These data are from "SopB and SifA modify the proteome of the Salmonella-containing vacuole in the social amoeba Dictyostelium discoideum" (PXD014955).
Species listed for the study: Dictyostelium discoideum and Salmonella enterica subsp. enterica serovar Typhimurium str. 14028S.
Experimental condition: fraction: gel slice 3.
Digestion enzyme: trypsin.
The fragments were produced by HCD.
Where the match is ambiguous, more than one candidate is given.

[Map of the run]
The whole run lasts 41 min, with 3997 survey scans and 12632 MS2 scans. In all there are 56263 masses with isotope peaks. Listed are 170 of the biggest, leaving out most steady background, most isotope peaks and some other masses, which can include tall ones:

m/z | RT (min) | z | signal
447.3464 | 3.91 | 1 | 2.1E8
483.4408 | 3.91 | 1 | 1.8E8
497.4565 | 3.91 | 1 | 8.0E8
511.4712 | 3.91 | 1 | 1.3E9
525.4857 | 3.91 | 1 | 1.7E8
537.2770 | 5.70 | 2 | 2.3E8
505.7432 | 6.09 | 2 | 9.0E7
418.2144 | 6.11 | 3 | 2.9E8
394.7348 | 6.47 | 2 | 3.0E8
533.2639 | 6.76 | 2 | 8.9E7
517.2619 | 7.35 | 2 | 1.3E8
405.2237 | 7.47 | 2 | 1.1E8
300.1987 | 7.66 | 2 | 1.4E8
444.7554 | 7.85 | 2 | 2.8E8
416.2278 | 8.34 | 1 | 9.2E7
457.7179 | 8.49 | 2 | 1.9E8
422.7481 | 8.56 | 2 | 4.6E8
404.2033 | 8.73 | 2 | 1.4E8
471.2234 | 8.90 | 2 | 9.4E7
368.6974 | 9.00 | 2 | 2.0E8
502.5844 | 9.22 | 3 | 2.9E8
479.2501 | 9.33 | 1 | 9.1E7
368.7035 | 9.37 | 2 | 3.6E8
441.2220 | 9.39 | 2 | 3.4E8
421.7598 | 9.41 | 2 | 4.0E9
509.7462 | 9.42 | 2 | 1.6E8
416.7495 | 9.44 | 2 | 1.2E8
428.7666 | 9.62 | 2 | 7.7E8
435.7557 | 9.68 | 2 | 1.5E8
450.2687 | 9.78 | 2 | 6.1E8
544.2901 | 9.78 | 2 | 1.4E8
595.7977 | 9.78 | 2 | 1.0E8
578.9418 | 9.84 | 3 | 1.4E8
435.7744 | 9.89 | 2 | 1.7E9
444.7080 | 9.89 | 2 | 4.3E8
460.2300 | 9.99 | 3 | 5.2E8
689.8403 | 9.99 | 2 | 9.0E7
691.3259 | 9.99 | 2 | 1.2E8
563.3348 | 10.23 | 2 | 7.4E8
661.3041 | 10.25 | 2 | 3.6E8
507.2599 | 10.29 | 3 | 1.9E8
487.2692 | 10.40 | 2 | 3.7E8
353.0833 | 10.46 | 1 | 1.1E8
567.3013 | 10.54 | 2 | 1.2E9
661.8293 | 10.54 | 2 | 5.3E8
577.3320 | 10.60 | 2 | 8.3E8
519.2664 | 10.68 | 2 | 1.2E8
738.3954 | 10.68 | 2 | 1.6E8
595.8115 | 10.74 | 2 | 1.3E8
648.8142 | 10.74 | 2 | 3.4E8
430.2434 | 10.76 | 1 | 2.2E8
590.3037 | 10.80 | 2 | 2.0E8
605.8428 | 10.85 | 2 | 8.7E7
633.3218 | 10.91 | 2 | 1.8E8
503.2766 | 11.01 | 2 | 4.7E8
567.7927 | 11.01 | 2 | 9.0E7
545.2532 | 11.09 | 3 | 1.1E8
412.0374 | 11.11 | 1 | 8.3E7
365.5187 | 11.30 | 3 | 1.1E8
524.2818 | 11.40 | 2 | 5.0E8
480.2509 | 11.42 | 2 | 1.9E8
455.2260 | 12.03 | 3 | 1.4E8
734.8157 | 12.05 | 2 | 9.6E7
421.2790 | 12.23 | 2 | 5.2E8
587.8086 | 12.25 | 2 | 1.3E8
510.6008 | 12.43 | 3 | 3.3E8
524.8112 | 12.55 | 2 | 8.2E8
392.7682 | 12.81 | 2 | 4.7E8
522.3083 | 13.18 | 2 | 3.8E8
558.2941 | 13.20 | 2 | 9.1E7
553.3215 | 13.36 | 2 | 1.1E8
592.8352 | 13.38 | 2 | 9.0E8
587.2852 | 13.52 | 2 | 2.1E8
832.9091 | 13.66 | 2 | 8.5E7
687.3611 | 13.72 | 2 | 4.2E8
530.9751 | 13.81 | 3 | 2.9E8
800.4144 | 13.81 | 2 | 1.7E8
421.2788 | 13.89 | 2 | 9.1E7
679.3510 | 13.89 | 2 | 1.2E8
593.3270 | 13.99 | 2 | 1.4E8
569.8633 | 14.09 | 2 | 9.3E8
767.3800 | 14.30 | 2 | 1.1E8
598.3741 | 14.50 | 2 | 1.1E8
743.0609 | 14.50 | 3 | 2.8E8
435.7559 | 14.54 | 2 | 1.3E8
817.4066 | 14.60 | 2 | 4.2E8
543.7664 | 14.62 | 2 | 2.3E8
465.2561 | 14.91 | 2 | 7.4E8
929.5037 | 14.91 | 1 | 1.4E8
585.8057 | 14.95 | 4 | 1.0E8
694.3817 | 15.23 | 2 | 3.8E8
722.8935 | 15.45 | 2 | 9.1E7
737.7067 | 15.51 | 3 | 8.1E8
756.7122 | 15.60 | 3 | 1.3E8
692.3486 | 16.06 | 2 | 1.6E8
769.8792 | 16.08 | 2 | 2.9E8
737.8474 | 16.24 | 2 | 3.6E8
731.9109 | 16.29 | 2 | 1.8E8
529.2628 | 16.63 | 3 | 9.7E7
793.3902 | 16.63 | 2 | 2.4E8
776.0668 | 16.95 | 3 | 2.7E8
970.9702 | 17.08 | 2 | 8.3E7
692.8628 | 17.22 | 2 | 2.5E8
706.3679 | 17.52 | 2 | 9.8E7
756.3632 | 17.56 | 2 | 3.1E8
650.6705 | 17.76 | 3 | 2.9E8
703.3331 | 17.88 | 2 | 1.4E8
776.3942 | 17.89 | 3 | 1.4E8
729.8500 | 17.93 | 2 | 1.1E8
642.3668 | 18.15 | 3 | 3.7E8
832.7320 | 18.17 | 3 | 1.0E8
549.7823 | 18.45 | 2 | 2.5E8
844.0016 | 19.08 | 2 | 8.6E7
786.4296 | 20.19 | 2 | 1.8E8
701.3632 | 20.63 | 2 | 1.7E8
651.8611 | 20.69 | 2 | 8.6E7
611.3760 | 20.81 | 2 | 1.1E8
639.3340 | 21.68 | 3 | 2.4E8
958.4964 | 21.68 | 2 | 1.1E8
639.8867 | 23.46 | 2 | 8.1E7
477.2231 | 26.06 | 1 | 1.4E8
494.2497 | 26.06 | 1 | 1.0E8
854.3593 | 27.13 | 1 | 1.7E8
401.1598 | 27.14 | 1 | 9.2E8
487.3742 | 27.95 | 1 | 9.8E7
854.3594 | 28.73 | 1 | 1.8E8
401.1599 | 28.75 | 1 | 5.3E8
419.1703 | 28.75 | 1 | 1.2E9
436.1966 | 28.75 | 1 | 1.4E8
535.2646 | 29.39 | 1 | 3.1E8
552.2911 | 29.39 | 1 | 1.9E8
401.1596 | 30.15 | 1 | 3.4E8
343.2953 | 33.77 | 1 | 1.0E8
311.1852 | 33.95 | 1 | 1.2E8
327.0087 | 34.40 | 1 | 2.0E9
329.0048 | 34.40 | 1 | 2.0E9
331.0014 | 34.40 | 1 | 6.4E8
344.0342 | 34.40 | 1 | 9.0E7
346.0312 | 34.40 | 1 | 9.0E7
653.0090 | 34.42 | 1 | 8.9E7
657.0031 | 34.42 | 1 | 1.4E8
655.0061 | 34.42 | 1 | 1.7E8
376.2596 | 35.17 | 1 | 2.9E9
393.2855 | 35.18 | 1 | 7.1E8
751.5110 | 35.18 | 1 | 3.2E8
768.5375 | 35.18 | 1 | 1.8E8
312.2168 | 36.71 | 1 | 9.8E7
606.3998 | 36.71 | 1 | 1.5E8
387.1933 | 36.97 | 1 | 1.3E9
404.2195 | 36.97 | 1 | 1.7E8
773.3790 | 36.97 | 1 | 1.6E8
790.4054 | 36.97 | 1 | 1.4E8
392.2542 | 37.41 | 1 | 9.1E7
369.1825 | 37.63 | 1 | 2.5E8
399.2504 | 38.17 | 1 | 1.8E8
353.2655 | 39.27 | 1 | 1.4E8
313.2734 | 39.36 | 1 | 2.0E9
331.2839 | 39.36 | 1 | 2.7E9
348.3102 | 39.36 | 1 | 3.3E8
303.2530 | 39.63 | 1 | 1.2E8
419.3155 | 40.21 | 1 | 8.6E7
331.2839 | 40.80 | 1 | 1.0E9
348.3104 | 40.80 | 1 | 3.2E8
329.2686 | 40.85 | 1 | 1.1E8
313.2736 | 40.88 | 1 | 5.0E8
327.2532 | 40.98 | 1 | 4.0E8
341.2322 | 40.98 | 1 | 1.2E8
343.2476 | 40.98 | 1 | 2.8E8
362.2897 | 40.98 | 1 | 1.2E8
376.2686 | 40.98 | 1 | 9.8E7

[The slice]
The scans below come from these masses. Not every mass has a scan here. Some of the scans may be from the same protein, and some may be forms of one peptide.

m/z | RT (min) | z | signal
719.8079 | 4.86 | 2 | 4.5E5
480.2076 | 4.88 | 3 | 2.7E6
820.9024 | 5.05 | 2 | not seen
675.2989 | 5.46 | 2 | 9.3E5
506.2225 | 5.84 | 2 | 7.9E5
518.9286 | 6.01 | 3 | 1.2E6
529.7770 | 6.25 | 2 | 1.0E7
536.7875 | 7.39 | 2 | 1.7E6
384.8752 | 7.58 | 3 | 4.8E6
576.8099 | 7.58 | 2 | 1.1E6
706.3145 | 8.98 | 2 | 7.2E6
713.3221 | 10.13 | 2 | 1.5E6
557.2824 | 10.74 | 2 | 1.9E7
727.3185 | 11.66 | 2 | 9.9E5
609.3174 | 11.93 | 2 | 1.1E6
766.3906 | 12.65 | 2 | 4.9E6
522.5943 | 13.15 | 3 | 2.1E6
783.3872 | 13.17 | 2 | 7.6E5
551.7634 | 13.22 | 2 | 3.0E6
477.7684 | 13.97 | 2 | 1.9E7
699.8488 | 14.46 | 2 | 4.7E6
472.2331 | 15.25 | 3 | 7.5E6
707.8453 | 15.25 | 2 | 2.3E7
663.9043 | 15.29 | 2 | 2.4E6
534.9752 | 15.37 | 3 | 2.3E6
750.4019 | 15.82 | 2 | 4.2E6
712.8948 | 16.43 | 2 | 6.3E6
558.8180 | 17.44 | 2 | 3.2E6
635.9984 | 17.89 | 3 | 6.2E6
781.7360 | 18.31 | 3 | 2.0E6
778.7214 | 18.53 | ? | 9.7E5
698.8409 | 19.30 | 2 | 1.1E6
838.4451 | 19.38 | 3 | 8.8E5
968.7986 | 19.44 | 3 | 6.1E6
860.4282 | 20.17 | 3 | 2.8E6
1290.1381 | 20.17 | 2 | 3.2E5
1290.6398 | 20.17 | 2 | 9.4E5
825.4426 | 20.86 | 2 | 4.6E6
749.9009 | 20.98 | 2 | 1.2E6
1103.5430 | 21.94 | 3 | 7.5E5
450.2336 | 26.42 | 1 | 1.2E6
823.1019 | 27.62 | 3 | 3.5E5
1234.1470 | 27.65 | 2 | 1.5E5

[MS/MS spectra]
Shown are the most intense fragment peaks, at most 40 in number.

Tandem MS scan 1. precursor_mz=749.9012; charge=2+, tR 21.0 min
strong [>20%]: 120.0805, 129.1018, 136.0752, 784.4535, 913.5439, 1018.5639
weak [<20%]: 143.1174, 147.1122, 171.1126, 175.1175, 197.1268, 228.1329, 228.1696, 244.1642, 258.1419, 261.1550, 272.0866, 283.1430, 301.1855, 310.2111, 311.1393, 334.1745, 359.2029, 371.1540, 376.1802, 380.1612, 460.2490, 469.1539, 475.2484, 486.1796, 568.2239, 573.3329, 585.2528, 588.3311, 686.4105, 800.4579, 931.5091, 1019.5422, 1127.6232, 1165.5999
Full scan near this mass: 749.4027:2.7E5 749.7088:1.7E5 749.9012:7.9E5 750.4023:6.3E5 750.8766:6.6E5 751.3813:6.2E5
Peak annotations:
y1 147.1122
y2 261.1550
y3 376.1802
y4 475.2484
y5 588.3311
y7 784.4535
y8 931.5091
y9 1018.5639
b2 171.1126
b3 334.1745
y1-18 129.1018
a2 143.1174
PV internal 197.1268
YF-28 internal 283.1430
PVI internal 310.2111
YF internal 311.1393
imm(F) 120.0805
imm(Y) 136.0752
Peptide call: GLYFSFPVIVDNK
Chance of being right: 99%

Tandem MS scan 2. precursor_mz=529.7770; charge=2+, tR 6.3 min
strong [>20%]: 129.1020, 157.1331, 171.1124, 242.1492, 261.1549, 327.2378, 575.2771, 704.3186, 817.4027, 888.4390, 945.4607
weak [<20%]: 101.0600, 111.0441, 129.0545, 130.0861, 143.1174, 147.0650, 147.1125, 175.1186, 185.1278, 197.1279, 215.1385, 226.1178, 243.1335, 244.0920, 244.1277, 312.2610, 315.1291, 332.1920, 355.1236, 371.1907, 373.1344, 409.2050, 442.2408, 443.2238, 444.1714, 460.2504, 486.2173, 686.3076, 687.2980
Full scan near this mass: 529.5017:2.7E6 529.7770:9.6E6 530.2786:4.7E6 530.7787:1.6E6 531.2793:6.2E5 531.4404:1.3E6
Peak annotations:
y1 147.1125
y2 261.1549
y3 332.1920
y4 460.2504
y5 575.2771
y6 704.3186
y7 817.4027
y7^2+ 409.2050
y8 888.4390
y9 945.4607
b2 171.1124
b3 242.1492
y1-18 129.1020
y1-17 130.0861
y2-17 244.1277
y4-18 442.2408
y4-17 443.2238
y6-18 686.3076
y6-17 687.2980
a2 143.1174
AI-28 internal 157.1331
AI internal 185.1278
IE-28 internal 215.1385
IE internal 243.1335
DQ internal 244.0920
DQA internal 315.1291
EDQ-18 internal 355.1236
GAIE internal 371.1907
EDQ internal 373.1344
EDQA internal 444.1714
IEDQ internal 486.2173
Peptide call: LGAIEDQANK
Chance of being right: 99%

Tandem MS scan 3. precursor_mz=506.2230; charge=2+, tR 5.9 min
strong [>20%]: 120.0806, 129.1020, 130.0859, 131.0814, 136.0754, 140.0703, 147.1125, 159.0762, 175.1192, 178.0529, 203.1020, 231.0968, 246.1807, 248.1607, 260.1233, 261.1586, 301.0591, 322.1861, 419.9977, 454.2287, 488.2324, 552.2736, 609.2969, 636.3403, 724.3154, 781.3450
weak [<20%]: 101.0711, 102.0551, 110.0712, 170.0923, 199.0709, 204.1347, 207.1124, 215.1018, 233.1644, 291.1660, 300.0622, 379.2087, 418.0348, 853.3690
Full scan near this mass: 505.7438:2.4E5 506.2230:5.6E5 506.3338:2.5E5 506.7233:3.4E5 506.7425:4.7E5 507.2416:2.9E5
Peak annotations:
y1 175.1192
y2 322.1861
y4 609.2969
y6 781.3450
b2 231.0968
a2 203.1020
a3 260.1233
imm(E) 102.0551
imm(F) 120.0806
Peptide call: TEGDTE[+57.0215]FR
Chance of being right: 55%
Alternatives: TEGD[+57.0215]TEFR, 15%

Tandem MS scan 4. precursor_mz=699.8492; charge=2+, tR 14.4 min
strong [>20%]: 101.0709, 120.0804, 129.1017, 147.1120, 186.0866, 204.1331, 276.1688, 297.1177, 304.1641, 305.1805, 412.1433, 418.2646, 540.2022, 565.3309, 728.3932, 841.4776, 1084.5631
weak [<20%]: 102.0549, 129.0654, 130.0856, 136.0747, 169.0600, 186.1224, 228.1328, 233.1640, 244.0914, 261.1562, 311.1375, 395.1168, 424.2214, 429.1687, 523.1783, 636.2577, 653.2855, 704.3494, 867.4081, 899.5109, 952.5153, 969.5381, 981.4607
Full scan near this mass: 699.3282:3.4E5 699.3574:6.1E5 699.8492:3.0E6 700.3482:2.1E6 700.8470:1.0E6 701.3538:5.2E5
Peak annotations:
y1 147.1120
y2 204.1331
y3 305.1805
y4 418.2646
y5 565.3309
y6 728.3932
y7 841.4776
y8 969.5381
y9 1084.5631
y1-18 129.1017
y1-17 130.0856
y2-18 186.1224
y8-17 952.5153
b2-18 169.0600
b3-18 297.1177
b4-18 412.1433
b5-18 540.2022
b6-18 653.2855
a1 102.0549
GQ internal 186.0866
FI-28 internal 233.1640
QD internal 244.0914
FI internal 261.1562
YF internal 311.1375
IYF internal 424.2214
GQDQ internal 429.1687
imm(Q) 101.0709
imm(F) 120.0804
imm(Y) 136.0747
Peptide call: EGQDQIYFITGK
Chance of being right: 99%

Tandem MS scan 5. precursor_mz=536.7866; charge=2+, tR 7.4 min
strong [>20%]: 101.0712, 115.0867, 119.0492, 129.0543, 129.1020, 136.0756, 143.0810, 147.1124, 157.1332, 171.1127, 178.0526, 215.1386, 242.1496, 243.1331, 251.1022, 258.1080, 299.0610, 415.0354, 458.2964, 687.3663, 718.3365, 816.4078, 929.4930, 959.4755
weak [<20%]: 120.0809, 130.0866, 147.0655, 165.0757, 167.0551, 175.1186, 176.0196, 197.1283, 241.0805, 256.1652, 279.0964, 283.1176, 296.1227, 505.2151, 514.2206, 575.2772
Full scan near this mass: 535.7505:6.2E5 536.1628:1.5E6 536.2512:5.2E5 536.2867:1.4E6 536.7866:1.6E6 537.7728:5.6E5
Peak annotations:
y1 147.1124
y4 458.2964
y6 687.3663
y7 816.4078
y8 929.4930
b2 143.0810
b3 256.1652
y1-18 129.1020
y1-17 130.0866
a2 115.0867
Peptide call: AALENDPTIK with an M+1 precursor
Chance of being right: 75%

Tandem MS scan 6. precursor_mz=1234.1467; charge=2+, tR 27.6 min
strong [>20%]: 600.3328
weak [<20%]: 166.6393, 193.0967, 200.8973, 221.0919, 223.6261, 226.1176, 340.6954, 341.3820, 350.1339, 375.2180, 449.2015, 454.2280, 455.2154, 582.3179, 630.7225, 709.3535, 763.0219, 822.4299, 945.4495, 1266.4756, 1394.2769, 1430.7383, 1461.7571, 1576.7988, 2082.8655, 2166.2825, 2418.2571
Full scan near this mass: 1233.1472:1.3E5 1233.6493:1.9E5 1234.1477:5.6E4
Peak annotations:
y3 375.2180
y5 600.3328
b2 221.0919
b3 350.1339
b4 449.2015
b6 709.3535
b7 822.4299
y5-18 582.3179
a2 193.0967
PQ internal 226.1176
PQLD internal 454.2280
PIDE internal 455.2154
Peptide call: GYEVLFLVDPIDEYLVPQLDK with an M+2 precursor
Chance of being right: 90%

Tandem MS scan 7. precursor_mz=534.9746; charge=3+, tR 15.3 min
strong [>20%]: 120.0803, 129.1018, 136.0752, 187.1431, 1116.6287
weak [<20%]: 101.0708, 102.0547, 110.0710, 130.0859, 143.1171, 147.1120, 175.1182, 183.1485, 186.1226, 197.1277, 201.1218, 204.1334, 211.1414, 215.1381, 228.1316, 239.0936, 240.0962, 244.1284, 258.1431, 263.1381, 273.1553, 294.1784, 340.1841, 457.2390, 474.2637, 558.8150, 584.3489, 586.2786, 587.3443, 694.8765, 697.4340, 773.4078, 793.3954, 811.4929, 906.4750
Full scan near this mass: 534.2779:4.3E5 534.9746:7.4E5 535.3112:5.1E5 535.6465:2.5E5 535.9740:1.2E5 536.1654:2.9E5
Peak annotations:
y1 147.1120
y2 294.1784
y3^2+ 204.1334
y9 1116.6287
y9^2+ 558.8150
b2 215.1381
b6 584.3489
b7 697.4340
y1-18 129.1018
y1-17 130.0859
b2-18 197.1277
a2 187.1431
ISG internal 258.1431
SGK internal 273.1553
PLE internal 340.1841
imm(Q) 101.0708
imm(E) 102.0547
imm(F) 120.0803
Peptide call: TISGKPLEIQEIFK
Chance of being right: 95%

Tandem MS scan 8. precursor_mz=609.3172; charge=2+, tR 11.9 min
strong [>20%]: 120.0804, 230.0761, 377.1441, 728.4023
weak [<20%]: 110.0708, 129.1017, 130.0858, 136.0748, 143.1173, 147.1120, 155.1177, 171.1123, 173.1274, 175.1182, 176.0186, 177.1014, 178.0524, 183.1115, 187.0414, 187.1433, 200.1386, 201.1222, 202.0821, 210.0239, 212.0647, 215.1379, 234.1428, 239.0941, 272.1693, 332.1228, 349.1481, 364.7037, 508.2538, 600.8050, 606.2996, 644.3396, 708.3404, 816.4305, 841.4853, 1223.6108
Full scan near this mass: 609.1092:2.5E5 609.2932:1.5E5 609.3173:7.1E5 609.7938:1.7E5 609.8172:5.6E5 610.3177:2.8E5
Peak annotations:
y1 175.1182
y6 728.4023
y6^2+ 364.7037
y7 841.4853
b2 230.0761
b3 377.1441
b2-18 212.0647
a2 202.0821
a3 349.1481
precursor-17^2+ 600.8050
TV-28 internal 173.1274
TV-18 internal 183.1115
TV internal 201.1222
imm(F) 120.0804
Peptide call: DNFIPTVQQR
Chance of being right: 90%

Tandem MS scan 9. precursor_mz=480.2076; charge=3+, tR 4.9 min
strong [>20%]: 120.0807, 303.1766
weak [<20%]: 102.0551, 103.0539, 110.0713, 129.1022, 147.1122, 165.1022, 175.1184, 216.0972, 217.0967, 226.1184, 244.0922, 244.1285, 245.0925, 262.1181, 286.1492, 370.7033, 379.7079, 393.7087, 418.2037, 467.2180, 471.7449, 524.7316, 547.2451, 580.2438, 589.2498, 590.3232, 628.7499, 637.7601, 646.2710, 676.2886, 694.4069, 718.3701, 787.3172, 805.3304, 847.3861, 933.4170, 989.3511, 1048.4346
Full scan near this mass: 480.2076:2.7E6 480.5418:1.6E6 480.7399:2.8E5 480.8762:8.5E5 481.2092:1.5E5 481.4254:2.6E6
Peak annotations:
y1 175.1184
y2 303.1766
y3 418.2037
y4 547.2451
y5 676.2886
y6 805.3304
y7 933.4170
y7^2+ 467.2180
y8^2+ 524.7316
y9^2+ 589.2498
y10^2+ 646.2710
b2 262.1181
y2-17 286.1492
y6-18 787.3172
y9-18^2+ 580.2438
y10-17^2+ 637.7601
b2-17 245.0925
NE-28 internal 216.0972
NE internal 244.0922
DK internal 244.1285
imm(E) 102.0551
imm(F) 120.0807
Peptide call: FNEDKEEEDQR
Chance of being right: 99%

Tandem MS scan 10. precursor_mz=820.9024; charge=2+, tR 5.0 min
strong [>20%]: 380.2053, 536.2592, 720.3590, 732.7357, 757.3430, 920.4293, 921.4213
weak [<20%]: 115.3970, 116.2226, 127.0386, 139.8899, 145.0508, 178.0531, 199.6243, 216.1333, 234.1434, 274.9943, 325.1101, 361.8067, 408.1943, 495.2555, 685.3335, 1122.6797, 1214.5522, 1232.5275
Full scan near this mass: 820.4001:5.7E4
Peak annotations:
y2 234.1434
y4 495.2555
y6 720.3590
y12^2+ 685.3335
b4 408.1943
b5 536.2592
b9 920.4293
y2-18 216.1333
a4 380.2053
Peptide call: AQAHQANAQPQFNSK with an M+1 precursor
Chance of being right: 90%

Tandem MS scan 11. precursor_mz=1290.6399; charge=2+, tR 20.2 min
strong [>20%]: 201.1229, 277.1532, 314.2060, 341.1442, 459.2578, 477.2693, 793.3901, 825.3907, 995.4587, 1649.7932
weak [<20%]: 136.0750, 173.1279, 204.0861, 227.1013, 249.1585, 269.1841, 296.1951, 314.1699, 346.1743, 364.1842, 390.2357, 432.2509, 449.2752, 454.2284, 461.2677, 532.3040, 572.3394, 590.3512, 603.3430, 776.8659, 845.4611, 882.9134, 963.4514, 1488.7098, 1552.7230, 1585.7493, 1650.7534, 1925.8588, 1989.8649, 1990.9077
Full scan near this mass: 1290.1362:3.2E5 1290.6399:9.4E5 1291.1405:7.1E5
Peak annotations:
y5 461.2677
y6 532.3040
y7 603.3430
y9 845.4611
y15 1552.7230
y15^2+ 776.8659
y16^2+ 825.3907
y19^2+ 995.4587
b2 201.1229
b3 314.2060
b4 477.2693
b5 590.3512
y16-64^2+ 793.3901
b3-18 296.1951
b4-18 459.2578
b5-18 572.3394
a2 173.1279
a4 449.2752
PE internal 227.1013
LY-28 internal 249.1585
LY internal 277.1532
LEA internal 314.1699
PEN internal 341.1442
ILY internal 390.2357
IPEN internal 454.2284
imm(Y) 136.0750
Peptide call: SILYIPENPPSNM[+15.9949]FDLEAAGSGLK with an M+1 precursor
Chance of being right: 90%

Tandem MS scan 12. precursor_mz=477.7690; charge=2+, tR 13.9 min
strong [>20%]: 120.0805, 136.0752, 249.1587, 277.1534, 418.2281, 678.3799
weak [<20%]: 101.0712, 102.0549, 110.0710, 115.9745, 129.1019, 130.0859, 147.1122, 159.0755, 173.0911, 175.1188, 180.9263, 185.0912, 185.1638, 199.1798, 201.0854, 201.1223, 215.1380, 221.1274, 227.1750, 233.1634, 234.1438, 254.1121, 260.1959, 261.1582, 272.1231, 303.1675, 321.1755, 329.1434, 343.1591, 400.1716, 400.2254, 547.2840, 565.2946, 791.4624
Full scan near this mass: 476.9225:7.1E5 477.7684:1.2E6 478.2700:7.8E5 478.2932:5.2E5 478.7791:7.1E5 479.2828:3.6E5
Peak annotations:
y1 147.1122
y2 234.1438
y3 321.1755
y4 418.2281
y5 565.2946
y6 678.3799
y7 791.4624
b2 277.1534
y1-18 129.1019
y1-17 130.0859
y3-18 303.1675
y5-18 547.2840
a2 249.1587
PS internal 185.0912
LL-28 internal 199.1798
LL internal 227.1750
LF-28 internal 233.1634
PSS-18 internal 254.1121
LF internal 261.1582
PSS internal 272.1231
imm(F) 120.0805
imm(Y) 136.0752
Peptide call: YLLFPSSK
Chance of being right: 99%

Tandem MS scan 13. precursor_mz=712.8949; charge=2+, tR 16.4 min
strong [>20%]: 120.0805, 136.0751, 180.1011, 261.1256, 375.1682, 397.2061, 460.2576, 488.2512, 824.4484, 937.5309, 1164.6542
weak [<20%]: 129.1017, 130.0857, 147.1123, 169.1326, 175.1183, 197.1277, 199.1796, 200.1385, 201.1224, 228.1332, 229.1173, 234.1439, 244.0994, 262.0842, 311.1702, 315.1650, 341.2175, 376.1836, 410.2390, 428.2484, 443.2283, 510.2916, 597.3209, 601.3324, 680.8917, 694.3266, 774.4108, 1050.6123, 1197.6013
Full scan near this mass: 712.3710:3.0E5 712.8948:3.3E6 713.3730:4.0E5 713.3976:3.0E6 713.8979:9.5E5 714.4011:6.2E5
Peak annotations:
y1 147.1123
y2 234.1439
y3 397.2061
y4 510.2916
y5 597.3209
y7 824.4484
y8 937.5309
y9 1050.6123
y10 1164.6542
b2 261.1256
b3 375.1682
b4 488.2512
b5 601.3324
y1-18 129.1017
y1-17 130.0857
b2-64 197.1277
b3-64 311.1702
a4 460.2576
precursor-64^2+ 680.8917
NI-28 internal 200.1385
SL internal 201.1224
NI internal 228.1332
M[+15.9949]N internal 262.0842
INS internal 315.1650
NII internal 341.2175
IINS internal 428.2484
imm(Y) 136.0751
Peptide call: LM[+15.9949]NIIINSLYSK
Chance of being right: 99%

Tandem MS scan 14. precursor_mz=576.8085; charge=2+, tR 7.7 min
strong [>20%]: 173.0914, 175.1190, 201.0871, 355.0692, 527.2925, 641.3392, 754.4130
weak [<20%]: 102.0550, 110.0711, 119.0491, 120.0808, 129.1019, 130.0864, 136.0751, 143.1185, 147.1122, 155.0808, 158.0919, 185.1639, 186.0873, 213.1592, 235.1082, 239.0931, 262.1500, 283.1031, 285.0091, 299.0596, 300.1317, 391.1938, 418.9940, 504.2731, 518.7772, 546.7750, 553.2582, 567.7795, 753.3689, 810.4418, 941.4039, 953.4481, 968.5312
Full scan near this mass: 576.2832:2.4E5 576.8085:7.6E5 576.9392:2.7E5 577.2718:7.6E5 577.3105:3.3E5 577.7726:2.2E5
Peak annotations:
y1 175.1190
y3 391.1938
y4 504.2731
y5 641.3392
y6 754.4130
b2 186.0873
b3 300.1317
b3-17 283.1031
a2 158.0919
imm(H) 110.0711
Peptide call: ANNVLHITDR
Chance of being right: 99%

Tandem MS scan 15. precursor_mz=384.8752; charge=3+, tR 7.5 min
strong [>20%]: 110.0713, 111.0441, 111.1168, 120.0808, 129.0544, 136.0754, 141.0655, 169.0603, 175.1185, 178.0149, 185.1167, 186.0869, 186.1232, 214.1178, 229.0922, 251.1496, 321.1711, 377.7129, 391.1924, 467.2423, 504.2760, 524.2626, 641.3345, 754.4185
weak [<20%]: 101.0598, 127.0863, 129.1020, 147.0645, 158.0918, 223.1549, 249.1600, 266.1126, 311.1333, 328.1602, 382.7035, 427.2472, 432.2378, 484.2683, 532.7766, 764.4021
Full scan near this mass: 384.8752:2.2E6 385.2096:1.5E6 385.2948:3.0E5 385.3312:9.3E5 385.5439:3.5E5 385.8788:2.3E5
Same neutral mass as scan 14, at another charge and at about the same time. The peaks in common include that scan's b2, y1, y3, y4, y5 and y6.
Peak annotations:
y1 175.1185
y3 391.1924
y4 504.2760
y5 641.3345
y5^2+ 321.1711
y6 754.4185
y6^2+ 377.7129
y7^2+ 427.2472
y8^2+ 484.2683
b2 186.0869
b8^2+ 432.2378
y9-17^2+ 532.7766
b2-17 169.0603
a2 158.0918
NV-28 internal 186.1232
NV internal 214.1178
LH-28 internal 223.1549
NN internal 229.0922
LH internal 251.1496
NNV internal 328.1602
imm(H) 110.0713
Peptide call: ANNVLHITDR
Chance of being right: 99%

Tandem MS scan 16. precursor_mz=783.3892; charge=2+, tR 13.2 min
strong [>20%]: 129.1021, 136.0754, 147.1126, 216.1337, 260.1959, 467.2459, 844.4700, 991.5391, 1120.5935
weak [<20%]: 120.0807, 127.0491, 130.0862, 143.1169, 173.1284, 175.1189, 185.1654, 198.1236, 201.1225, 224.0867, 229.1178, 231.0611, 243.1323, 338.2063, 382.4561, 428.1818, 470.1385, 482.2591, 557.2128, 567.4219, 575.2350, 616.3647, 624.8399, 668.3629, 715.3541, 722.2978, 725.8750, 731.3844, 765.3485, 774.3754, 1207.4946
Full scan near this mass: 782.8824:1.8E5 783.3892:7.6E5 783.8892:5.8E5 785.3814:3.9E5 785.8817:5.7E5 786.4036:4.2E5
Peak annotations:
y1 147.1126
y2 260.1959
y5 616.3647
y6 731.3844
y7 844.4700
y8 991.5391
y9 1120.5935
y10^2+ 624.8399
y11^2+ 668.3629
y12^2+ 725.8750
b2 231.0611
b5 575.2350
b6 722.2978
b10 1207.4946
y1-18 129.1021
y1-17 130.0862
b4-18 428.1818
b5-18 557.2128
precursor-18^2+ 774.3754
SK-18 internal 198.1236
LD-28 internal 201.1225
SK internal 216.1337
LD internal 229.1178
imm(F) 120.0807
Peptide call: DDSKEFLDQEVIK
Chance of being right: 99%

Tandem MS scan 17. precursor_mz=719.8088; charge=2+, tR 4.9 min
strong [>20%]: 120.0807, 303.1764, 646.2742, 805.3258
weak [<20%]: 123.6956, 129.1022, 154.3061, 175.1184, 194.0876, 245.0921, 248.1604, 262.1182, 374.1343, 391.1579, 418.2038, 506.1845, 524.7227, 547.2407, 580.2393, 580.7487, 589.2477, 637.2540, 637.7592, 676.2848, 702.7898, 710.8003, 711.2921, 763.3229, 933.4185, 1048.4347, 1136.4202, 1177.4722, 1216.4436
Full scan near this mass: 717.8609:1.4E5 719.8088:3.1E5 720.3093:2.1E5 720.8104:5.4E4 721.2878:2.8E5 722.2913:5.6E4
Same neutral mass as scan 9, in a different charge state and at about the same time. Recurring here: scan 9's y3, y4, y5, y6, y7, y8^2+, y9^2+ and y10^2+.
Peak annotations:
y1 175.1184
y2 303.1764
y3 418.2038
y4 547.2407
y5 676.2848
y6 805.3258
y7 933.4185
y8 1048.4347
y8^2+ 524.7227
y9 1177.4722
y9^2+ 589.2477
y10^2+ 646.2742
b2 262.1182
b3 391.1579
b4 506.1845
b6 763.3229
b9 1136.4202
y9-18^2+ 580.2393
y9-17^2+ 580.7487
y10-18^2+ 637.2540
y10-17^2+ 637.7592
b2-17 245.0921
b3-17 374.1343
precursor-18^2+ 710.8003
precursor-17^2+ 711.2921
imm(F) 120.0807
Peptide call: FNEDKEEEDQR
Chance of being right: 99%

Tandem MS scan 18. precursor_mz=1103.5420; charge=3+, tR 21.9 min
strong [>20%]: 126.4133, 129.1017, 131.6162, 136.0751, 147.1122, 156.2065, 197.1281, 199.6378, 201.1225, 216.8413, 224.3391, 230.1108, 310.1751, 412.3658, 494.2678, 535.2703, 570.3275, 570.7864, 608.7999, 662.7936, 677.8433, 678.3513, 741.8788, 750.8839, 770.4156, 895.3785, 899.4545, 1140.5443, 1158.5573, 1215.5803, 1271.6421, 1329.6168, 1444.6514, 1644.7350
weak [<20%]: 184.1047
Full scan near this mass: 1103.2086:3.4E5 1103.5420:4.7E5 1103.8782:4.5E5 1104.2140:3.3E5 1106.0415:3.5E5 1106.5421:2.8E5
Peak annotations:
y1 147.1122
y2 310.1751
y4 570.3275
y10 1215.5803
y11 1329.6168
y12 1444.6514
b5 494.2678
b7 770.4156
b8 899.4545
b11 1158.5573
b12 1271.6421
b15^2+ 750.8839
y1-18 129.1017
b10-18^2+ 535.2703
b11-18 1140.5443
b11-18^2+ 570.7864
b13-18^2+ 677.8433
b15-18^2+ 741.8788
SI internal 201.1225
TAG internal 230.1108
imm(Y) 136.0751
b13-18^2+ M+1 678.3513
Peptide call: VSAHVLYETSALTAGYSIDNPTNFADFIYK with an M+1 precursor
Chance of being right: 90%

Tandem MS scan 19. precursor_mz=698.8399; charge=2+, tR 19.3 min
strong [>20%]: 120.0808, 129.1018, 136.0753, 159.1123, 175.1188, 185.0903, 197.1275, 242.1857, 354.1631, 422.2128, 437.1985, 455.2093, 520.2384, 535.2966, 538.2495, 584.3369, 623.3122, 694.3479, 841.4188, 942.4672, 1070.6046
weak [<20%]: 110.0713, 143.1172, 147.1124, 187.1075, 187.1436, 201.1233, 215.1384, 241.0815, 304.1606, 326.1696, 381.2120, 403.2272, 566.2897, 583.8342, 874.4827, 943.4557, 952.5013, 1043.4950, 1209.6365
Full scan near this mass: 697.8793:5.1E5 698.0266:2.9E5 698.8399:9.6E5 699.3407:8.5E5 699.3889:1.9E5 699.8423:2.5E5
Peak annotations:
y1 175.1188
y2 304.1606
y3 403.2272
y4 566.2897
y5 623.3122
y6 694.3479
y7 841.4188
y8 942.4672
y9 1043.4950
b2 241.0815
b3 354.1631
b4 455.2093
b4-18 437.1985
b5-18 538.2495
a3 326.1696
LT-28 internal 187.1436
LT-18 internal 197.1275
LT internal 215.1384
imm(F) 120.0808
imm(Y) 136.0753
Peptide call: EE[-18.0106]LTTFAGYVER
Chance of being right: 45%
Alternatives: E[-18.0106]ELTTFAGYVER, 45%

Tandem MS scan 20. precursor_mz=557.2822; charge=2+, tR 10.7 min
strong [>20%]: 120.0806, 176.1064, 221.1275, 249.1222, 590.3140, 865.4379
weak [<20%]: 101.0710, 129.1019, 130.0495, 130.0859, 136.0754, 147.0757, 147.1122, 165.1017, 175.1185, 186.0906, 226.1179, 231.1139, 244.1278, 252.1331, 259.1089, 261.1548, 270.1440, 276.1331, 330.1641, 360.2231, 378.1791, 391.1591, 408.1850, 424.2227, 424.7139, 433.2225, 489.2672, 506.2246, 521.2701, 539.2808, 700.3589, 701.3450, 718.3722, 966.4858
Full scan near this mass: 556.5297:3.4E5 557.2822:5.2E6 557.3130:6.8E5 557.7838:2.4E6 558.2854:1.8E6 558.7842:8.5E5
Peak annotations:
y1 147.1122
y2 261.1548
y3 360.2231
y4 489.2672
y5 590.3140
y6 718.3722
y7 865.4379
y7^2+ 433.2225
y8 966.4858
b2 249.1222
y1-18 129.1019
y1-17 130.0859
y2-17 244.1278
y6-18 700.3589
y6-17 701.3450
y7-17^2+ 424.7139
b2-18 231.1139
b3-18 378.1791
a2 221.1275
FQ internal 276.1331
TEV internal 330.1641
FQTE internal 506.2246
imm(Q) 101.0710
imm(F) 120.0806
Peptide call: FTFQTEVNK
Chance of being right: 99%

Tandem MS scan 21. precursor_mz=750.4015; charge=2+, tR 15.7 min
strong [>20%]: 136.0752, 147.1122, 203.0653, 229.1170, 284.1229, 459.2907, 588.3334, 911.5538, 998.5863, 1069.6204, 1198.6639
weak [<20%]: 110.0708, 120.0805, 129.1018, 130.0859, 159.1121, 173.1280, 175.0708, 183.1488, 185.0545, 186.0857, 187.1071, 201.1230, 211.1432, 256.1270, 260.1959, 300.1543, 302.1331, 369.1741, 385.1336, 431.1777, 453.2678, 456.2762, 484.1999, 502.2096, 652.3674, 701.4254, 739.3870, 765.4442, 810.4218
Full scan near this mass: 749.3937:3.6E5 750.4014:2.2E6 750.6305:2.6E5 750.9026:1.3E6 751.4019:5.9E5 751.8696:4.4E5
Peak annotations:
y1 147.1122
y2 260.1959
y4 459.2907
y5 588.3334
y8 911.5538
y8^2+ 456.2762
y9 998.5863
y10 1069.6204
y11 1198.6639
b2 203.0653
b3 302.1331
b4 431.1777
b5 502.2096
y1-18 129.1018
y1-17 130.0859
b2-18 185.0545
b3-18 284.1229
b5-18 484.1999
a2 175.0708
SV-28 internal 159.1121
PL-28 internal 183.1488
SV internal 187.1071
VE-28 internal 201.1230
PL internal 211.1432
VE internal 229.1170
ASP internal 256.1270
VEA internal 300.1543
PLIE internal 453.2678
PLIEQA internal 652.3674
Peptide call: DSVEASPLIEQAIK
Chance of being right: 99%

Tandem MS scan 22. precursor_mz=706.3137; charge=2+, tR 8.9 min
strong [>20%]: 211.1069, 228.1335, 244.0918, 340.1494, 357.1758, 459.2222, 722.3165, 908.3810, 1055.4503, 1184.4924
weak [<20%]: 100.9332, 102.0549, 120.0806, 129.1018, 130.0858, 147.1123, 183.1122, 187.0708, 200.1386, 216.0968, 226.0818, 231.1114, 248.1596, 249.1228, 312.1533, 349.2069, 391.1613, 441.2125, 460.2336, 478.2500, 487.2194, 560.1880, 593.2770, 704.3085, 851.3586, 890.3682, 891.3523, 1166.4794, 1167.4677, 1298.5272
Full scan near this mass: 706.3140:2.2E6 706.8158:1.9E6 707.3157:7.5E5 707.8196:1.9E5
Peak annotations:
y1 147.1123
y2 248.1596
y3 349.2069
y4 478.2500
y5 593.2770
y6 722.3165
y7 851.3586
y8 908.3810
y9 1055.4503
y10 1184.4924
y11 1298.5272
b2 228.1335
b3 357.1758
y1-18 129.1018
y1-17 130.0858
y4-18 460.2336
y6-18 704.3085
y8-18 890.3682
y8-17 891.3523
y10-18 1166.4794
y10-17 1167.4677
b2-17 211.1069
b3-17 340.1494
b4-17 487.2194
a2 200.1386
GE internal 187.0708
NE-28 internal 216.0968
NE-18 internal 226.0818
NE internal 244.0918
NEF internal 391.1613
imm(E) 102.0549
imm(F) 120.0806
Peptide call: LNEFGEEDETTK
Chance of being right: 99%

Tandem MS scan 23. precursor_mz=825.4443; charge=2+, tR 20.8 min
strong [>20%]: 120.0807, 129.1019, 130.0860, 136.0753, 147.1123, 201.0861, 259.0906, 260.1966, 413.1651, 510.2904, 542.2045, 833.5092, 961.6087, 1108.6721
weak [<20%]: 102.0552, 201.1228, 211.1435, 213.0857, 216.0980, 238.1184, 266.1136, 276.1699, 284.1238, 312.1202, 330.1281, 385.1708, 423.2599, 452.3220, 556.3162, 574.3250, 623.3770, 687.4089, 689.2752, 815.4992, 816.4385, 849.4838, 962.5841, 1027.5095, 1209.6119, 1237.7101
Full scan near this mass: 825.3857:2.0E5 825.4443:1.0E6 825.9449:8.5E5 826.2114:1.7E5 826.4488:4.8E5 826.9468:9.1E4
Peak annotations:
y1 147.1123
y2 260.1966
y3 423.2599
y4 510.2904
y5 623.3770
y7 833.5092
y8 961.6087
y9 1108.6721
y10 1237.7101
b2 213.0857
b3 284.1238
b4 413.1651
b5 542.2045
b6 689.2752
b9 1027.5095
y1-18 129.1019
y1-17 130.0860
y7-18 815.4992
b3-18 266.1136
b11-18 1209.6119
a4 385.1708
precursor-18^2+ 816.4385
AE internal 201.0861
LS internal 201.1228
PL internal 211.1435
EE internal 259.0906
FK internal 276.1699
AEE-18 internal 312.1202
AEE internal 330.1281
KPLL internal 452.3220
PLLSY internal 574.3250
PLLSYL internal 687.4089
imm(E) 102.0552
imm(F) 120.0807
imm(Y) 136.0753
Peptide call: [-17.0265]-QTAEEFKPLLSYLK
Chance of being right: 99%

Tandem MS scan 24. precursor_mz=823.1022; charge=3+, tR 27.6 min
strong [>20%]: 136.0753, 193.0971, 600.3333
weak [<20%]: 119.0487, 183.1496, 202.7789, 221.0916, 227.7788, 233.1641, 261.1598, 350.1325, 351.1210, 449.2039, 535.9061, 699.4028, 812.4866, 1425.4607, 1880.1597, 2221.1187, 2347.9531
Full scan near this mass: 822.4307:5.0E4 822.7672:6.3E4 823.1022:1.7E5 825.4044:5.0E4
Peak annotations:
y5 600.3333
y6 699.4028
y7 812.4866
b2 221.0916
b3 350.1325
b4 449.2039
a2 193.0971
LF-28 internal 233.1641
LF internal 261.1598
imm(Y) 136.0753
Peptide call: GYEVLFLVDPIDEYLVPQLDK with an M+2 precursor
Chance of being right: 90%

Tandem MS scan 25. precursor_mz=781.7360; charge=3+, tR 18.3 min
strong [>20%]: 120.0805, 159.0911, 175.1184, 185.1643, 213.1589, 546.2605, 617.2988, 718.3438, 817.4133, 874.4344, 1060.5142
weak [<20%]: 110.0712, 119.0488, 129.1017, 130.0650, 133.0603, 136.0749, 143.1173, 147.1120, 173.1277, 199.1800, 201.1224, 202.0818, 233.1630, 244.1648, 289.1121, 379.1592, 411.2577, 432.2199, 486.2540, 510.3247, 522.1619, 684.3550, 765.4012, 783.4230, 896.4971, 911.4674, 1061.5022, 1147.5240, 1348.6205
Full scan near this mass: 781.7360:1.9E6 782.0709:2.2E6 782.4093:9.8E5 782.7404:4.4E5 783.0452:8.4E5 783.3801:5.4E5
Peak annotations:
y1 175.1184
y3 432.2199
y4 546.2605
y5 617.2988
y6 718.3438
y7 817.4133
y8 874.4344
y9 1060.5142
y12 1348.6205
b2 213.1589
b5 486.2540
b8 783.4230
b9 896.4971
a2 185.1643
SI-28 internal 173.1277
SI internal 201.1224
SN internal 202.0818
SNS internal 289.1121
PSIL internal 411.2577
PSILV internal 510.3247
imm(W) 159.0911
Peptide call: VLADSPSILVSNSWGVTANQER
Chance of being right: 99%

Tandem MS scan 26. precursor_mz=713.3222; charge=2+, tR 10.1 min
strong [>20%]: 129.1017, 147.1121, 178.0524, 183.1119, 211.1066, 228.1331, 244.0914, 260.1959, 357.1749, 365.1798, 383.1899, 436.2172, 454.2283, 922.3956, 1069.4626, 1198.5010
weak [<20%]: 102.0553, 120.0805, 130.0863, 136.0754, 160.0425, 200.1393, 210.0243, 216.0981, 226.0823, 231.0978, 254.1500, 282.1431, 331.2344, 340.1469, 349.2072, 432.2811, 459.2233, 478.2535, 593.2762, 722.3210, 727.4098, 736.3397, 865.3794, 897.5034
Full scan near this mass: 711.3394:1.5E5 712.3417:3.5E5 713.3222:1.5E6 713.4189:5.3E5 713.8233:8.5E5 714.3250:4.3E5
Against scan 22, the neutral mass is about 14.02 Da heavier. Recurring here: scan 22's b2, b3, y1, y3, y4, y5 and y6. Moved by the same mass: scan 22's y7 to 865.3794, y8 to 922.3956, y9 to 1069.4626, y10 to 1198.5010.
Peak annotations:
y1 147.1121
y3 349.2072
y4 478.2535
y5 593.2762
y6 722.3210
y7 865.3794
y8 922.3956
y9 1069.4626
y10 1198.5010
b2 228.1331
b3 357.1749
y1-18 129.1017
y1-17 130.0863
b2-17 211.1066
b3-17 340.1469
a2 200.1393
NE-28 internal 216.0981
NE-18 internal 226.0823
ET internal 231.0978
NE internal 244.0914
imm(E) 102.0553
imm(F) 120.0805
Peptide call: LNEFGE[+14.0157]EDETTK
Chance of being right: 55%
Alternatives: LNEFGEE[+14.0157]DETTK, 35%

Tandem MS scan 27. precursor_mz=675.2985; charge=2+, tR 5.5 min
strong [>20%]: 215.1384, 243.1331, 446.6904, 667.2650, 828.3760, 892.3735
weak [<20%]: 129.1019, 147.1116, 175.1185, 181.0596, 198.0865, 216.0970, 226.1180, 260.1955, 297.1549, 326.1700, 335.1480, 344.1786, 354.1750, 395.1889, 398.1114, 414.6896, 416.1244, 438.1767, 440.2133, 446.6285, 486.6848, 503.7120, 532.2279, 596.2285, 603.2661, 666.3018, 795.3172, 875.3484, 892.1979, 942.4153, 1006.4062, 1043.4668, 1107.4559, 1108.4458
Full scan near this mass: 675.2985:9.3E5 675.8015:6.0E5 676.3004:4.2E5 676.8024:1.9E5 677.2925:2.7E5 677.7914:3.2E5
Peak annotations:
y1 175.1185
y2 335.1480
y4 596.2285
y5 667.2650
y6 795.3172
y7 892.3735
y7^2+ 446.6904
y8 1006.4062
y8^2+ 503.7120
y9 1107.4559
b2 243.1331
b3 344.1786
y4-64 532.2279
y5-64 603.2661
y7-64 828.3760
y7-17 875.3484
y7-64^2+ 414.6896
y7-17^2+ 438.1767
y8-64 942.4153
y9-64 1043.4668
b3-18 326.1700
b4-18 440.2133
a2 215.1384
precursor-18^2+ 666.3018
TN-18 internal 198.0865
TN internal 216.0970
PQ internal 226.1180
PQA internal 297.1549
Peptide call: IETNPQANM[+15.9949]C[+57.0215]R
Chance of being right: 99%

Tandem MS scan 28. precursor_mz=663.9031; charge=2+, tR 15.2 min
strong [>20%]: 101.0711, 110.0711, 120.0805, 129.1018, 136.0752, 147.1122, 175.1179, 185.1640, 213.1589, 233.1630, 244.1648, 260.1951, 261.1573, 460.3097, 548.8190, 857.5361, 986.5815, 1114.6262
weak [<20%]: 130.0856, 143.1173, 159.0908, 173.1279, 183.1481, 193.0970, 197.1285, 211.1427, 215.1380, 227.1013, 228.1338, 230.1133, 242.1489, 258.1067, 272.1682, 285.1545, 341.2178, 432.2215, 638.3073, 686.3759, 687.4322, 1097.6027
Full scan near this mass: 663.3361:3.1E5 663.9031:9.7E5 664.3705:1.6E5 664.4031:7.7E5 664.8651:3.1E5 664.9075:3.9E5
Peak annotations:
y1 147.1122
y2 260.1951
y4 460.3097
y6 687.4322
y8 857.5361
y9 986.5815
y10 1114.6262
b2 213.1589
b3 341.2178
y1-18 129.1018
y1-17 130.0856
y10-17 1097.6027
y10-18^2+ 548.8190
a2 185.1640
IT-18 internal 197.1285
IT internal 215.1380
LN internal 228.1338
QE-28 internal 230.1133
IQ internal 242.1489
QE internal 258.1067
GLN internal 285.1545
imm(Q) 101.0711
Peptide call: VIQEGLNITVLK
Chance of being right: 99%

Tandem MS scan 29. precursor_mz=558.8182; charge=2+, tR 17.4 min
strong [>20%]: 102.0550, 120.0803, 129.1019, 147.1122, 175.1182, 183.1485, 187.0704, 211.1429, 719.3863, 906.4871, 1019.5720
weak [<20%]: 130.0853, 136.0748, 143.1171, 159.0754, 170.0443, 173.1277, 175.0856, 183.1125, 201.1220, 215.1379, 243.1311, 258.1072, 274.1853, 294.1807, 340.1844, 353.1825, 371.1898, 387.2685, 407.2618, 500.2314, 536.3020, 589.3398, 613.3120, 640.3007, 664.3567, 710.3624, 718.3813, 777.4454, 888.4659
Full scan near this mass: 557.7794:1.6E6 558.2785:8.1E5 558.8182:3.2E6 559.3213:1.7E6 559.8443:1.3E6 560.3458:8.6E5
Peak annotations:
y1 147.1122
y2 294.1807
y3 407.2618
y4 536.3020
y5 664.3567
y6 777.4454
y7 906.4871
y8 1019.5720
b2 211.1429
b3 340.1844
b6 710.3624
y1-18 129.1019
y1-17 130.0853
y7-18 888.4659
a2 183.1485
LE-28 internal 215.1379
LE internal 243.1311
QE internal 258.1072
EIQ-18 internal 353.1825
EIQ internal 371.1898
EIQE internal 500.2314
imm(E) 102.0550
imm(F) 120.0803
Peptide call: PLEIQEIFK
Chance of being right: 99%

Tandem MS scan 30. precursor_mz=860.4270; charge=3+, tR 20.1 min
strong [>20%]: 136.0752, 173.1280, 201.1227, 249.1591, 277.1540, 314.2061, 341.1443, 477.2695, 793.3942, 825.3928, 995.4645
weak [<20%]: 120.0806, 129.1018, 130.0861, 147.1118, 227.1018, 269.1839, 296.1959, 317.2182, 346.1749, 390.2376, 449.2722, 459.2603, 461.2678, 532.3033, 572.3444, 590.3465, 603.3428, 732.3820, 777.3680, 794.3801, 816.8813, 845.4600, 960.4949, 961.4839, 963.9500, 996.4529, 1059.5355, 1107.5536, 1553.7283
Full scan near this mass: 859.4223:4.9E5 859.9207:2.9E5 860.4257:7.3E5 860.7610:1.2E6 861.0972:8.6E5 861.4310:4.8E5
Peak annotations:
y1 147.1118
y3 317.2182
y5 461.2678
y6 532.3033
y7 603.3428
y8 732.3820
y9 845.4600
y10 960.4949
y11 1107.5536
y16^2+ 825.3928
y19^2+ 995.4645
b2 201.1227
b3 314.2061
b4 477.2695
b5 590.3465
y1-18 129.1018
y1-17 130.0861
y16-64^2+ 793.3942
y16-17^2+ 816.8813
b3-18 296.1959
b4-18 459.2603
b5-18 572.3444
a2 173.1280
a4 449.2722
PE internal 227.1018
LY-28 internal 249.1591
LY internal 277.1540
PEN internal 341.1443
ILY internal 390.2376
imm(F) 120.0806
imm(Y) 136.0752
Peptide call: SILYIPENPPSNM[+15.9949]FDLEAAGSGLK
Chance of being right: 99%

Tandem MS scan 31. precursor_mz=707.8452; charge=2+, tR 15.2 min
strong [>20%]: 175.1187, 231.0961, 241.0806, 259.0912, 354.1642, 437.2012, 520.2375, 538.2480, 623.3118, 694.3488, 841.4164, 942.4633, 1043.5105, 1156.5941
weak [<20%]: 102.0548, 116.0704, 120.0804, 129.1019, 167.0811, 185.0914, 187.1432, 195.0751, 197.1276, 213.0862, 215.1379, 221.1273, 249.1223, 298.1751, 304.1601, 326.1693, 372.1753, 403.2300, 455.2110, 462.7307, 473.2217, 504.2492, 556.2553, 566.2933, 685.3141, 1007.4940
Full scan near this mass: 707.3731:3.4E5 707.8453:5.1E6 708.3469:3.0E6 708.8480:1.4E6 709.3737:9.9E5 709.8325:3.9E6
Peak annotations:
y1 175.1187
y2 304.1601
y3 403.2300
y4 566.2933
y5 623.3118
y6 694.3488
y7 841.4164
y8 942.4633
y9 1043.5105
y10 1156.5941
b2 259.0912
b3 372.1753
b4 473.2217
y8-18^2+ 462.7307
b2-18 241.0806
b3-18 354.1642
b4-18 455.2110
b5-18 556.2553
a1 102.0548
a2 231.0961
LT-28 internal 187.1432
LT-18 internal 197.1276
LT internal 215.1379
TF-28 internal 221.1273
TF internal 249.1223
imm(F) 120.0804
Peptide call: EELTTFAGYVER
Chance of being right: 99%

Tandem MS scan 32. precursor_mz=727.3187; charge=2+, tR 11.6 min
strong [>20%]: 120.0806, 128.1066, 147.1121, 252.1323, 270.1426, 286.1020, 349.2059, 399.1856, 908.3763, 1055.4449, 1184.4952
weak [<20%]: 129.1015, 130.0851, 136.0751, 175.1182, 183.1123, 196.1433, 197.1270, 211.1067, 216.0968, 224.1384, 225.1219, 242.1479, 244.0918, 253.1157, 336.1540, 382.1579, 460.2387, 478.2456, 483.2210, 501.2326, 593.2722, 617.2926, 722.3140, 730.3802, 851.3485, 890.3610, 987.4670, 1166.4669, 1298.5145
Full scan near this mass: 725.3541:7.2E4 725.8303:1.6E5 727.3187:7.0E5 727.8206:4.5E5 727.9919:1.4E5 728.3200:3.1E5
Relative to scan 22, the neutral mass is about 42.01 Da heavier. Recurring here: scan 22's y4, y5, y6, y7, y8, y9, y10 and y11. Moved by the same mass: that scan's b2 to 270.1426, b3 to 399.1856.
Peak annotations:
y1 147.1121
y3 349.2059
y4 478.2456
y5 593.2722
y6 722.3140
y7 851.3485
y8 908.3763
y9 1055.4449
y10 1184.4952
y11 1298.5145
b2 270.1426
b3 399.1856
y1-18 129.1015
y1-17 130.0851
y4-18 460.2387
y8-18 890.3610
y10-18 1166.4669
b2-18 252.1323
b2-17 253.1157
b3-17 382.1579
a1 128.1066
a2 242.1479
NE-28 internal 216.0968
NE internal 244.0918
imm(F) 120.0806
Peptide call: [+42.0106]-LNEFGEEDETTK
Chance of being right: 50%

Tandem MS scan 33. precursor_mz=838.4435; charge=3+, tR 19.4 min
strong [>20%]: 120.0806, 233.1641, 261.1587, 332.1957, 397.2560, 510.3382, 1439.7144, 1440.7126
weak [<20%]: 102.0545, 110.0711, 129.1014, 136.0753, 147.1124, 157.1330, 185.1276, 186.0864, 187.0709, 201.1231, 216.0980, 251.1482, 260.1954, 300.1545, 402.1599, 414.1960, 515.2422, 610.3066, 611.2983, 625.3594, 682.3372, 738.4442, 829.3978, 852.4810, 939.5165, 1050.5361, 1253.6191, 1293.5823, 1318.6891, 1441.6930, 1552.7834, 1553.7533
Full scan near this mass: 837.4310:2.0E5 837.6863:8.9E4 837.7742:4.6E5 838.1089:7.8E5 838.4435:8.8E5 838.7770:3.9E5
Peak annotations:
y1 147.1124
y2 260.1954
y3 397.2560
y4 510.3382
y5 625.3594
y6 738.4442
y7 852.4810
y8 939.5165
y13 1439.7144
y14 1552.7834
b2 261.1587
b3 332.1957
y1-18 129.1014
b8-17 829.3978
a2 233.1641
LA-28 internal 157.1330
LA internal 185.1276
NA internal 186.0864
AD internal 187.0709
TN internal 216.0980
IH internal 251.1482
ADL internal 300.1545
TNAD internal 402.1599
NADL internal 414.1960
imm(E) 102.0545
imm(H) 110.0711
imm(F) 120.0806
y13 M+1 1440.7126
Peptide call: FLALTNADLLGEGEQSNLDIHIK with an M+2 precursor
Chance of being right: 99%

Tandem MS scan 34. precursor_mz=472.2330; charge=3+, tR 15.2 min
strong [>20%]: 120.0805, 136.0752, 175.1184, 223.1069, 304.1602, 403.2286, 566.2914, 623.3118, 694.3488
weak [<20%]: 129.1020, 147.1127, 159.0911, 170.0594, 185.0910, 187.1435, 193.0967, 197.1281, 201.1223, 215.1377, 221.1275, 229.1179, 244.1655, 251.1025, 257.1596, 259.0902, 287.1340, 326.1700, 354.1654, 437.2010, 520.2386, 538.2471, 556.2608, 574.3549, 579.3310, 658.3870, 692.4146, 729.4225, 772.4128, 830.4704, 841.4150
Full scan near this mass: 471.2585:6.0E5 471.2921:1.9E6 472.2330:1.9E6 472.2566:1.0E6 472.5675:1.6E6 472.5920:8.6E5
Same neutral mass as scan 31, at another charge and at about the same time. The peaks in common include that scan's b2, y1, y2, y3, y4, y5, y6 and y7.
Peak annotations:
y1 175.1184
y2 304.1602
y3 403.2286
y4 566.2914
y5 623.3118
y6 694.3488
y7 841.4150
b2 259.0902
y2-17 287.1340
b3-18 354.1654
b5-18 556.2608
LT-28 internal 187.1435
LT-18 internal 197.1281
VE-28 internal 201.1223
LT internal 215.1377
VE internal 229.1179
imm(F) 120.0805
imm(Y) 136.0752
Peptide call: EELTTFAGYVER
Chance of being right: 99%

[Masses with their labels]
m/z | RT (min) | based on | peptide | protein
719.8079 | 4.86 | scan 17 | FNEDKEEEDQR | grp94
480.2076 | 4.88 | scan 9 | FNEDKEEEDQR | grp94
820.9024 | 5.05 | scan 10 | AQAHQANAQPQFNSK with an M+1 precursor | grp94
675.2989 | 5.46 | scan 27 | IETNPQANM[+15.9949]C[+57.0215]R | ap2a1-1
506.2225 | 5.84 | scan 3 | TEGDTE[+57.0215]FR (uncertain) | grp94, if the peptide is right
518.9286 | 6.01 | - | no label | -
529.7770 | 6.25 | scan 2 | LGAIEDQANK | grp94
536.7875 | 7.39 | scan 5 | AALENDPTIK with an M+1 precursor (uncertain) | -
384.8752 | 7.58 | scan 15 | ANNVLHITDR | grp94
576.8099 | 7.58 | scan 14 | ANNVLHITDR | grp94
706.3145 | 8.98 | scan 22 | LNEFGEEDETTK | grp94
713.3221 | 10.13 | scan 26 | LNEFGE[+14.0157]EDETTK (site uncertain) | grp94
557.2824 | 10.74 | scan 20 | FTFQTEVNK | grp94
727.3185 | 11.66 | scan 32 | [+42.0106]-LNEFGEEDETTK (uncertain) | grp94, if the peptide is right
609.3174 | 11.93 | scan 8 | DNFIPTVQQR | mdhB
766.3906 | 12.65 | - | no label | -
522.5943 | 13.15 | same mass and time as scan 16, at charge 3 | DDSKEFLDQEVIK | grp94
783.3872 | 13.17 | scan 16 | DDSKEFLDQEVIK | grp94
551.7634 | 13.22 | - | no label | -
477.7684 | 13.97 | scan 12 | YLLFPSSK | grp94
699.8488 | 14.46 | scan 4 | EGQDQIYFITGK | grp94
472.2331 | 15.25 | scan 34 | EELTTFAGYVER | grp94
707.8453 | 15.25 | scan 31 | EELTTFAGYVER | grp94
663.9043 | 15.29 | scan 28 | VIQEGLNITVLK | ap2a1-1
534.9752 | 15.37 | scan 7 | TISGKPLEIQEIFK | ap2a1-1
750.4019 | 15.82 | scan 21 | DSVEASPLIEQAIK | grp94
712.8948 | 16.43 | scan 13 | LM[+15.9949]NIIINSLYSK | grp94
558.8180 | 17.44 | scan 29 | PLEIQEIFK | ap2a1-1
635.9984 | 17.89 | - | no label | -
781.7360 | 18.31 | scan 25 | VLADSPSILVSNSWGVTANQER | grp94
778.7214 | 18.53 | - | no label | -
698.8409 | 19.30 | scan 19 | EE[-18.0106]LTTFAGYVER (site uncertain) | grp94
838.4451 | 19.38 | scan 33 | FLALTNADLLGEGEQSNLDIHIK with an M+2 precursor | grp94
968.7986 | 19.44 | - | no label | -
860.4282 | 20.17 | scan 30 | SILYIPENPPSNM[+15.9949]FDLEAAGSGLK | grp94
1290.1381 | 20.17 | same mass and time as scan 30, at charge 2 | SILYIPENPPSNM[+15.9949]FDLEAAGSGLK | grp94
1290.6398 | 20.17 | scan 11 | SILYIPENPPSNM[+15.9949]FDLEAAGSGLK with an M+1 precursor | grp94
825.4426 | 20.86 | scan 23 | [-17.0265]-QTAEEFKPLLSYLK | grp94
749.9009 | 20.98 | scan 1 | GLYFSFPVIVDNK | mdhB
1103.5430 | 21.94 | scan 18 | VSAHVLYETSALTAGYSIDNPTNFADFIYK with an M+1 precursor | grp94
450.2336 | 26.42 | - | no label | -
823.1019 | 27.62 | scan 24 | GYEVLFLVDPIDEYLVPQLDK with an M+2 precursor | grp94
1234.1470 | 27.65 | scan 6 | GYEVLFLVDPIDEYLVPQLDK with an M+2 precursor | grp94

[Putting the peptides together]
- Scans 1 and 8: 2 peptides of Probable malate dehydrogenase 2, mitochondrial (mdhB, Q54D04). These scans cover residues 238-247 and 298-310 of its 348 residues.
- Scans 2, 4, 6, 9, 10, 11, 12, 13, 14, 15, 16, 17, 18, 19, 20, 21, 22, 23, 24, 25, 26, 30, 31, 33 and 34: 18 peptides of Endoplasmin homolog (grp94, Q9NKX1). These scans cover residues 52-72, 93-115, 119-128, 228-240, 365-388, 476-485, 491-510, 513-524, 527-540, 542-562, 579-589, 591-604, 619-640, 644-658 and 677-718 of its 768 residues. Scans 3 and 32 may belong here too.
- Scans 7, 27, 28 and 29: 4 peptides of AP-2 complex subunit alpha-2 (ap2a1-1, Q86KI1). These scans cover residues 889-902, 915-926 and 956-966 of its 989 residues.